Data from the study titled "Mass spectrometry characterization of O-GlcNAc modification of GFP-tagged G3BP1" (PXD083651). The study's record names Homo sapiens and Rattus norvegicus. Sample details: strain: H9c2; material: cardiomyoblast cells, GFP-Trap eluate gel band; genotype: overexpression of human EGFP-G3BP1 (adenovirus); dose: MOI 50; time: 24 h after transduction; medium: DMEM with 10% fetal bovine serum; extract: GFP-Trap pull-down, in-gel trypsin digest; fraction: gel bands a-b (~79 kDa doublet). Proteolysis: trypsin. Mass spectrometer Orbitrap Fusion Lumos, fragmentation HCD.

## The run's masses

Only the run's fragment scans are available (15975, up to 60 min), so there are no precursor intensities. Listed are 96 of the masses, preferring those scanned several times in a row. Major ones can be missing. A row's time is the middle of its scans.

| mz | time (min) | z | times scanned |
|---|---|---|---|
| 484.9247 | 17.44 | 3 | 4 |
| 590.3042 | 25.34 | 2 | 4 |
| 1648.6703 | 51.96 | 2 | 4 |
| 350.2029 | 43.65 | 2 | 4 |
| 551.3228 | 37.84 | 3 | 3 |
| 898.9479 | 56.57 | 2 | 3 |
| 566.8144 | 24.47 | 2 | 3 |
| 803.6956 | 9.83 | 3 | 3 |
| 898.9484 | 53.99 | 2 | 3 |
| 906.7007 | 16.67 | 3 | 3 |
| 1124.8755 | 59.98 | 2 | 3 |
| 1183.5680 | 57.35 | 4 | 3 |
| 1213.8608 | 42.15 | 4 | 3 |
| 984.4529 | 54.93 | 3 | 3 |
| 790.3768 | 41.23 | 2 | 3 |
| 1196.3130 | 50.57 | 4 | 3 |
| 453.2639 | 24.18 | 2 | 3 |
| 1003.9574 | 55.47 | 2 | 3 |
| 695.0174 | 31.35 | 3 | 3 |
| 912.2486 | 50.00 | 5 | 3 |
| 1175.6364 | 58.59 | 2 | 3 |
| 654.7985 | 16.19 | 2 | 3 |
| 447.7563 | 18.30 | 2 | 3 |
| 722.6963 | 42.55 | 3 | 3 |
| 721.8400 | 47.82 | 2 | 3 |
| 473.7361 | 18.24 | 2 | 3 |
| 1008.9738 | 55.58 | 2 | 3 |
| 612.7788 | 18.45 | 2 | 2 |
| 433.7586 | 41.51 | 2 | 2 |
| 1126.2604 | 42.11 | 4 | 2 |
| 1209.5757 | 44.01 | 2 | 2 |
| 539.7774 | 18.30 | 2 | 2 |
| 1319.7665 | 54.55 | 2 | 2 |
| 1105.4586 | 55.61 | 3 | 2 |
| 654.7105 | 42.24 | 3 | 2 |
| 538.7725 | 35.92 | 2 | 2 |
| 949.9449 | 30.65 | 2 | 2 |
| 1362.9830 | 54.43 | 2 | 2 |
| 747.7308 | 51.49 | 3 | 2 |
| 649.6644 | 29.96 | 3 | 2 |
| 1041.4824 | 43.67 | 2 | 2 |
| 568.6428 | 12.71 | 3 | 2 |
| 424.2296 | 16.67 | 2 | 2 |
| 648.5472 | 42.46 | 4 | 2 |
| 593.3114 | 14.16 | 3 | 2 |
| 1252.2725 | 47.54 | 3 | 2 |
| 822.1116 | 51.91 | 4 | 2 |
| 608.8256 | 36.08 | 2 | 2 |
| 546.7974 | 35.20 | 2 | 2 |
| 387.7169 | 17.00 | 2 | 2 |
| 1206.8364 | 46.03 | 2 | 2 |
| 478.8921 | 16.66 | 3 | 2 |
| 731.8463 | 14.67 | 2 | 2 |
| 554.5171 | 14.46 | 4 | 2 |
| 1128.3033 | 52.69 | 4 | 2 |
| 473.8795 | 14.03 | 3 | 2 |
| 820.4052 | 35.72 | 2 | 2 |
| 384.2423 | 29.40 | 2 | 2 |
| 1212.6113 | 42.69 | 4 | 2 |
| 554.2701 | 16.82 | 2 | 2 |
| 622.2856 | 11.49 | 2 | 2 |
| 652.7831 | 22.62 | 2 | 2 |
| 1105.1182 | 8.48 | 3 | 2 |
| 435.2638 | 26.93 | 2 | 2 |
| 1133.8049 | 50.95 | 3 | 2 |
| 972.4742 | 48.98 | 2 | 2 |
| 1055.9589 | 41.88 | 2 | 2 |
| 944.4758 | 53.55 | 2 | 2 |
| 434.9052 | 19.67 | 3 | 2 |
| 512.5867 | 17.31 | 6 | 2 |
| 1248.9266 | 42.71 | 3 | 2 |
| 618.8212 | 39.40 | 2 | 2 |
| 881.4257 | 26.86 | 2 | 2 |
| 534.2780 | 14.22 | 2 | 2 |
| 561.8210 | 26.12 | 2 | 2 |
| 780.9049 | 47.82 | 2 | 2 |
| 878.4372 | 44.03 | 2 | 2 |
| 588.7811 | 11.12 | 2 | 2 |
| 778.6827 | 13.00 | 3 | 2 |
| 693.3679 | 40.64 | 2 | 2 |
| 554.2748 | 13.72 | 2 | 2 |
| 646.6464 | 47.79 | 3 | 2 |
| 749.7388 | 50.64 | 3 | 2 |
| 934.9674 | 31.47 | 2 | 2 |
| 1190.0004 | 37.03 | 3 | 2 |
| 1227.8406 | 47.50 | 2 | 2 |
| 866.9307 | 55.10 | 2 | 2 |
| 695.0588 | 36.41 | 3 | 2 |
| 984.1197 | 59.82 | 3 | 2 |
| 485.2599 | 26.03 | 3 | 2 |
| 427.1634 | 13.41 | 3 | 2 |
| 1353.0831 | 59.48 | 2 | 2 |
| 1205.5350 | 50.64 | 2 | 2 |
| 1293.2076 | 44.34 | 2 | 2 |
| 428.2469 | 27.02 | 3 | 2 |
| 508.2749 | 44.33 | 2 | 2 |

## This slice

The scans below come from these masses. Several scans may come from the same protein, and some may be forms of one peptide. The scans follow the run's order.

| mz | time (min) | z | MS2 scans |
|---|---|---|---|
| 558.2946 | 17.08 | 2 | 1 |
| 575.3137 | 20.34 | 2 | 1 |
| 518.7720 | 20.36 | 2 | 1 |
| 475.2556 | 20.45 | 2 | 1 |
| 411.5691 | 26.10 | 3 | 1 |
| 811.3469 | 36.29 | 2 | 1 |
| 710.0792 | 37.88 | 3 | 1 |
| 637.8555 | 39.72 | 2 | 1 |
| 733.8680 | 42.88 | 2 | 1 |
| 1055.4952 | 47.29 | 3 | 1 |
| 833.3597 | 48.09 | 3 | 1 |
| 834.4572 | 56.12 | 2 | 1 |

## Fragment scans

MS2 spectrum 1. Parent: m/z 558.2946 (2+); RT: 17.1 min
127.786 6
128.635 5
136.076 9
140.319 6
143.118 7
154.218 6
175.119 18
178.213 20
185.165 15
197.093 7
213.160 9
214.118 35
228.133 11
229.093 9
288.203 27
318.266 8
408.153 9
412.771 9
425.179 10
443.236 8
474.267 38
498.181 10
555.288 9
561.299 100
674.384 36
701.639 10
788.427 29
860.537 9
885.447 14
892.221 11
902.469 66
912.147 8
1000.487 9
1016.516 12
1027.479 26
Peptide call: VNNNLSGELR - 0.99
Source protein: ARF GTPase-activating protein GIT2 (Git2, Q66H91, Rattus norvegicus)
Marked peaks: 175.119 (y1+) | 197.093 (b2-NH3+) | 214.118 (b2+) | 228.133 (internal NL) | 229.093 (internal NN) | 288.203 (y2+) | 425.179 (b4-NH3+) | 474.267 (y4+) | 555.288 (b5+) | 561.299 (y5+) | 674.384 (y6+) | 788.427 (y7+) | 885.447 (y8-NH3+) | 902.469 (y8+) | 1016.516 (y9+)

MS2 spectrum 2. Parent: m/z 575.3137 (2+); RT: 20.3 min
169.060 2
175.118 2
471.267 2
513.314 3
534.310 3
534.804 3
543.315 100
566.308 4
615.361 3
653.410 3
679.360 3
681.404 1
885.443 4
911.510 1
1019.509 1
Peptide call: LSNRPIM[Oxidation]FR - 0.85
Source protein: Ras GTPase-activating protein-binding protein 1 (G3BP1, Q13283, Homo sapiens)
Marked peaks: 175.118 (y1+) | 471.267 (b4+) | 543.315 (p-CH4SO++) | 566.308 (p-H2O++) | 615.361 (y5-CH4SO+) | 653.410 (a6+) | 679.360 (y5+) | 681.404 (b6+) | 911.510 (b8-CH4SO+) | 1019.509 (y8-NH3+)

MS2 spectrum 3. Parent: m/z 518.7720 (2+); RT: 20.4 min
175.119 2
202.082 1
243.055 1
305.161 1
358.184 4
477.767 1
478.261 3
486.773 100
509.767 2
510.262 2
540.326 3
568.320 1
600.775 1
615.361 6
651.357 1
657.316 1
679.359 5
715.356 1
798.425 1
Against scan 2, the neutral mass is about 113.08 Da lighter. Recurring here: that scan's y1+ and y5+. Shifted by that mass: scan 2's b4+ to 358.184 (b3+ here), b6+ to 568.320 (b5+ here).
Peptide call: SNRPIM[Oxidation]FR - 0.90
Source protein: Ras GTPase-activating protein-binding protein 1 (G3BP1, Q13283, Homo sapiens)
Marked peaks: 175.119 (y1+) | 202.082 (b2+) | 305.161 (y2-NH3+) | 358.184 (b3+) | 486.773 (p-CH4SO++) | 509.767 (p-H2O++) | 510.262 (p-NH3++) | 540.326 (a5+) | 568.320 (b5+) | 615.361 (y5-CH4SO+) | 651.357 (b6-CH4SO+) | 679.359 (y5+) | 715.356 (b6+) | 798.425 (b7-CH4SO+)

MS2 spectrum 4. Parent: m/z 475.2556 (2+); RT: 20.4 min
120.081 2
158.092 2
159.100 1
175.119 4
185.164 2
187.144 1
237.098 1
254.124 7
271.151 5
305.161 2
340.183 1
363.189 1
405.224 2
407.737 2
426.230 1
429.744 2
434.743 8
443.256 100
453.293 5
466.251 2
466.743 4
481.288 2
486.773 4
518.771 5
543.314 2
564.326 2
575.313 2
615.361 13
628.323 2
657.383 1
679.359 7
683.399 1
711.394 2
Against scan 3, the neutral mass is about 87.03 Da lighter. Shared peaks include that scan's y1+ and y5+. Shifted by that mass: scan 3's b3+ to 271.151 (b2+ here), b5+ to 481.288 (b4+ here), b6+ to 628.323 (b5+ here).
Peptide call: NRPIM[Oxidation]FR - 0.98
Source protein: Ras GTPase-activating protein-binding protein 1 (G3BP1, Q13283, Homo sapiens)
Marked peaks: 120.081 (immonium F) | 158.092 (y1-NH3+) | 175.119 (y1+) | 254.124 (b2-NH3+) | 271.151 (b2+) | 305.161 (y2-NH3+) | 340.183 (y5++) | 405.224 (y3-CH4SO+) | 443.256 (p-CH4SO++) | 453.293 (a4+) | 466.251 (p-H2O++) | 466.743 (p-NH3++) | 481.288 (b4+) | 564.326 (b5-CH4SO+) | 615.361 (y5-CH4SO+) | 628.323 (b5+) | 679.359 (y5+) | 711.394 (b6-CH4SO+)

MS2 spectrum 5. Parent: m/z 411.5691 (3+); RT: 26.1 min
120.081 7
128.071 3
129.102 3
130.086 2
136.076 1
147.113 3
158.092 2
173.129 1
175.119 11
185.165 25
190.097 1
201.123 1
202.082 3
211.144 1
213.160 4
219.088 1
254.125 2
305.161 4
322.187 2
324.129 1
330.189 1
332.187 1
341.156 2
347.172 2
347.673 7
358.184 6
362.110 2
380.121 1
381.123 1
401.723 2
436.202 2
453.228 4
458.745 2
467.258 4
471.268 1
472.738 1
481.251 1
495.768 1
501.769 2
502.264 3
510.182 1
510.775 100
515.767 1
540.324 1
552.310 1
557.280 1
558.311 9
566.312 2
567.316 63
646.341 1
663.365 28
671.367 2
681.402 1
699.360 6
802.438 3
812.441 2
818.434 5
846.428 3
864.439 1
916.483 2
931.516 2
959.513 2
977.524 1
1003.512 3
Peptide call: VLSNRPIMFR - 0.99
Source protein: Ras GTPase-activating protein-binding protein 1 (G3BP1, Q13283, Homo sapiens)
Marked peaks: 120.081 (immonium F) | 158.092 (y1-NH3+) | 173.129 (internal LS-CO) | 175.119 (y1+) | 185.165 (a2+) | 201.123 (internal LS) | 202.082 (internal SN) | 211.144 (internal PI) | 213.160 (b2+) | 305.161 (y2-NH3+) | 322.187 (y2+) | 332.187 (y5++) | 358.184 (internal SNR) | 401.723 (y6-NH3++) | 436.202 (y3-NH3+) | 453.228 (y3+) | 458.745 (y7-NH3++) | 467.258 (y7++) | 471.268 (internal LSNR) | 501.769 (y8-H2O++) | 502.264 (y8-NH3++) | 510.775 (y8++) | 558.311 (y9-H2O++) | 566.312 (y4+) | 567.316 (y9++) | 646.341 (y5-NH3+) | 663.365 (y5+) | 802.438 (y6-NH3+) | 916.483 (y7-NH3+) | 1003.512 (y8-NH3+)

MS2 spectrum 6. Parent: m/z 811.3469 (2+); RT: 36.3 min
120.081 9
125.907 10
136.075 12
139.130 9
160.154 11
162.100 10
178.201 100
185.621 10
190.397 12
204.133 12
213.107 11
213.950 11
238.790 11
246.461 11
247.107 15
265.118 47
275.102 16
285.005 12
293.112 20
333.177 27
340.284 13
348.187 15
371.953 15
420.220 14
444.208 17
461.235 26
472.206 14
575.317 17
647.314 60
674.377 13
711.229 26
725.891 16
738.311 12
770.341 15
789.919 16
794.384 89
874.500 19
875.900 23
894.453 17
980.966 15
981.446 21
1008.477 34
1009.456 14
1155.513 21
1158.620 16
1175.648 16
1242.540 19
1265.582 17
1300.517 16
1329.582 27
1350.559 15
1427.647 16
Peptide call: EYSSM[Oxidation]DVFWQEGK - 0.99
Source protein: Sphingosine-1-phosphate lyase 1 (Sgpl1, Q8CHN6, Rattus norvegicus)
Marked peaks: 120.081 (immonium F) | 136.075 (immonium Y) | 204.133 (y2+) | 265.118 (a2+) | 275.102 (b2-H2O+) | 293.112 (b2+) | 333.177 (y3+) | 444.208 (y4-NH3+) | 461.235 (y4+) | 647.314 (y5+) | 711.229 (b6-H2O+) | 738.311 (y12-NH3++) | 794.384 (y6+) | 1008.477 (y8+) | 1155.513 (y9+) | 1242.540 (y10+) | 1265.582 (y11-CH4SO+) | 1329.582 (y11+)

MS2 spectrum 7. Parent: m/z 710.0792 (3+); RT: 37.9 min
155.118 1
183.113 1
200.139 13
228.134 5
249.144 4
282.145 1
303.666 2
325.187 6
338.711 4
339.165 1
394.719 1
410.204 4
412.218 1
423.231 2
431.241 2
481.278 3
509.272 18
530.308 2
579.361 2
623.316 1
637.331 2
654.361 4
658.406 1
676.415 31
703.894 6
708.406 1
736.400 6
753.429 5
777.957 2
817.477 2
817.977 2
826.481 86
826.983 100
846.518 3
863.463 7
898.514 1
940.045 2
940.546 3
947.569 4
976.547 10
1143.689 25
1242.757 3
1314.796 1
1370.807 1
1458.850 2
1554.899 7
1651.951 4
Peptide call: no confident match

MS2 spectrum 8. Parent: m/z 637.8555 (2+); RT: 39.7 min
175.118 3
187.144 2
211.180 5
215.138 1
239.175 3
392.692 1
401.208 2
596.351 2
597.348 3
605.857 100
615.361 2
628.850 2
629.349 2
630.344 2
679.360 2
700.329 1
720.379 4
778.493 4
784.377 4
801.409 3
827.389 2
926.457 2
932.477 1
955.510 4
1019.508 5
Peptide call: [Delta:H(2)C(2)]-VLSNRPIM[Oxidation]FR - 0.40
Source protein: Ras GTPase-activating protein-binding protein 1 (G3BP1, Q13283, Homo sapiens), if the peptide is right
Marked peaks: 175.118 (y1+) | 211.180 (a2+) | 239.175 (b2+) | 596.351 (b5+) | 605.857 (p-CH4SO++) | 615.361 (y5-CH4SO+) | 628.850 (p-H2O++) | 629.349 (p-NH3++) | 679.360 (y5+) | 932.477 (y7-NH3+) | 1019.508 (y8-NH3+)

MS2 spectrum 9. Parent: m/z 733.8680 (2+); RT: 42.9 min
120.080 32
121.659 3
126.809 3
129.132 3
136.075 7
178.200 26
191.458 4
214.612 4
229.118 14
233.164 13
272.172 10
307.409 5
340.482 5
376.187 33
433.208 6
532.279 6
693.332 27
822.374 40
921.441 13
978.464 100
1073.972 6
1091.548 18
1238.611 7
Peptide call: LDFIGVEGSNYPR - 0.99
Source protein: Ubiquitin associated protein 2-like (Ubap2l, A0A8I5ZUK2, Rattus norvegicus)
Marked peaks: 120.080 (immonium F) | 136.075 (immonium Y) | 229.118 (b2+) | 272.172 (y2+) | 376.187 (b3+) | 433.208 (internal DFIG) | 693.332 (y6+) | 822.374 (y7+) | 921.441 (y8+) | 978.464 (y9+) | 1091.548 (y10+) | 1238.611 (y11+)

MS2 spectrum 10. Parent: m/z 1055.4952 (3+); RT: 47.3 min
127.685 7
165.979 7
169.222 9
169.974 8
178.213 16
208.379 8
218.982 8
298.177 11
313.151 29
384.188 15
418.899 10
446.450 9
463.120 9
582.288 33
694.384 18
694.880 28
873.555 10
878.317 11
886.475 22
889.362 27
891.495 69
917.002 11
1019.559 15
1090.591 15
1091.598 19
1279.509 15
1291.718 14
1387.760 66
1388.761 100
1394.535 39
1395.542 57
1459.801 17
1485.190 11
Peptide call: TPSSM[Oxidation]ENDSSNLDPSQAPSLAQPLVFSNSK - 0.90
Source protein: Ubiquitin associated protein 2-like (Ubap2l, A0A8I5ZUK2, Rattus norvegicus)
Marked peaks: 298.177 (internal PSL) | 313.151 (internal PSQ) | 384.188 (internal PSQA) | 582.288 (y5+) | 694.384 (y13++) | 694.880 (y13++ isotope) | 878.317 (b8+) | 891.495 (y8+) | 1019.559 (y9+) | 1090.591 (y10+) | 1091.598 (y10+ isotope) | 1279.509 (b12+) | 1387.760 (y13+) | 1388.761 (y13+ isotope) | 1394.535 (b13+) | 1395.542 (b13+ isotope)

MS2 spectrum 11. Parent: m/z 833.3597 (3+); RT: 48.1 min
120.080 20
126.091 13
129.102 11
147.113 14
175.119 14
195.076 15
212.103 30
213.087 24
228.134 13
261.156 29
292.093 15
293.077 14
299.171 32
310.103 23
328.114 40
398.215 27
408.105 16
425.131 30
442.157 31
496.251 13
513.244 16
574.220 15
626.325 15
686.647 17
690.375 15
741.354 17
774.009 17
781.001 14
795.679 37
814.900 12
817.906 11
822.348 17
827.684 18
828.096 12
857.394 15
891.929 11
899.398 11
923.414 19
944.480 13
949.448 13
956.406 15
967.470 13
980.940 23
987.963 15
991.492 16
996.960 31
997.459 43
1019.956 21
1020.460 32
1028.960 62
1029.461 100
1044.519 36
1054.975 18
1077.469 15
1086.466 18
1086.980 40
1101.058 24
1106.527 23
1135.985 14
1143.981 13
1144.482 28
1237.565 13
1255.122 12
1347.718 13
Peptide call: NPDDPDM[Oxidation]VDVFMDHLDIDHNK - 0.75; alternatively NPDDPDMVDVFM[Oxidation]DHLDIDHNK - 0.20
Localization is not certain.
Source protein: Filaggrin (FLG, P20930, Homo sapiens), a common contaminant
Marked peaks (first sequence): 120.080 (immonium F) | 129.102 (y1-H2O+) | 147.113 (y1+) | 195.076 (b2-NH3+) | 212.103 (b2+) | 261.156 (y2+) | 310.103 (b3-NH3+) | 328.114 (internal PDD) | 398.215 (y3+) | 425.131 (b4-NH3+) | 442.157 (b4+) | 496.251 (y8++) | 513.244 (y4+) | 574.220 (internal PDM[Oxidation]VD) | 626.325 (y5+) | 741.354 (y6+) | 827.684 (p-NH3+++) | 991.492 (y8+) | 996.960 (y17-CH4SO++) | 997.459 (y17-CH4SO++ isotope) | 1019.956 (y17-H2O++) | 1020.460 (y17-H2O++ isotope) | 1028.960 (y17++) | 1029.461 (y17++ isotope) | 1077.469 (y18-H2O++) | 1086.466 (y18++) | 1106.527 (y9+) | 1143.981 (y19++) | 1144.482 (y19++ isotope) | 1237.565 (y10+)

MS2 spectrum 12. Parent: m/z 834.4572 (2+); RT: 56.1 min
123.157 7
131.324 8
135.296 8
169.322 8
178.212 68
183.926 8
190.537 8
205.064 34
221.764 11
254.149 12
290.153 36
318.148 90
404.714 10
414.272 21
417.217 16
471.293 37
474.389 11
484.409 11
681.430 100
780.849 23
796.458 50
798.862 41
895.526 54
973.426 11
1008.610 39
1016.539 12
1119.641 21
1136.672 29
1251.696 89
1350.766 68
Peptide call: M[Oxidation]GLVDQLVDPLGPGIK - 0.99
Source protein: Trifunctional enzyme subunit alpha, mitochondrial (Hadha, Q64428, Rattus norvegicus)
Marked peaks: 205.064 (b2+) | 254.149 (b3-CH4SO+) | 290.153 (a3+) | 318.148 (b3+) | 414.272 (y4+) | 417.217 (b4+) | 471.293 (y5+) | 681.430 (y7+) | 796.458 (y8+) | 895.526 (y9+) | 1008.610 (y10+) | 1119.641 (y11-NH3+) | 1136.672 (y11+) | 1251.696 (y12+) | 1350.766 (y13+)

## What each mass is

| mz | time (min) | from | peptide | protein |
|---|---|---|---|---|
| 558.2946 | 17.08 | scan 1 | VNNNLSGELR | Git2 |
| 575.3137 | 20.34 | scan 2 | LSNRPIM[Oxidation]FR | G3BP1 |
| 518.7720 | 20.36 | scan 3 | SNRPIM[Oxidation]FR | G3BP1 |
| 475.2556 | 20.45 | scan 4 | NRPIM[Oxidation]FR | G3BP1 |
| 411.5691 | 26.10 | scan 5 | VLSNRPIMFR | G3BP1 |
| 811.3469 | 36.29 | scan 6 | EYSSM[Oxidation]DVFWQEGK | Sgpl1 |
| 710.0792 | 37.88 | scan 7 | no label | - |
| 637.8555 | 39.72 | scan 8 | [Delta:H(2)C(2)]-VLSNRPIM[Oxidation]FR (only a guess) | G3BP1, if the peptide is right |
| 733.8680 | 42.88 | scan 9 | LDFIGVEGSNYPR | Ubap2l |
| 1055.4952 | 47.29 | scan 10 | TPSSM[Oxidation]ENDSSNLDPSQAPSLAQPLVFSNSK | Ubap2l |
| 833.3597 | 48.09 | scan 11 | NPDDPDM[Oxidation]VDVFMDHLDIDHNK (site uncertain) | FLG of Homo sapiens, a contaminant |
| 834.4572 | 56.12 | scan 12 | M[Oxidation]GLVDQLVDPLGPGIK | Hadha |

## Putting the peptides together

- Scans 2, 3, 4 and 5: 4 peptides of Ras GTPase-activating protein-binding protein 1 (G3BP1, Q13283, Homo sapiens). These scans cover residues 394-403 of its 466 residues. Scan 8 may belong here too.
- Scans 9 and 10: 2 peptides of Ubiquitin associated protein 2-like (Ubap2l, A0A8I5ZUK2, Rattus norvegicus). These scans cover residues 247-259 and 327-356 of its 1123 residues.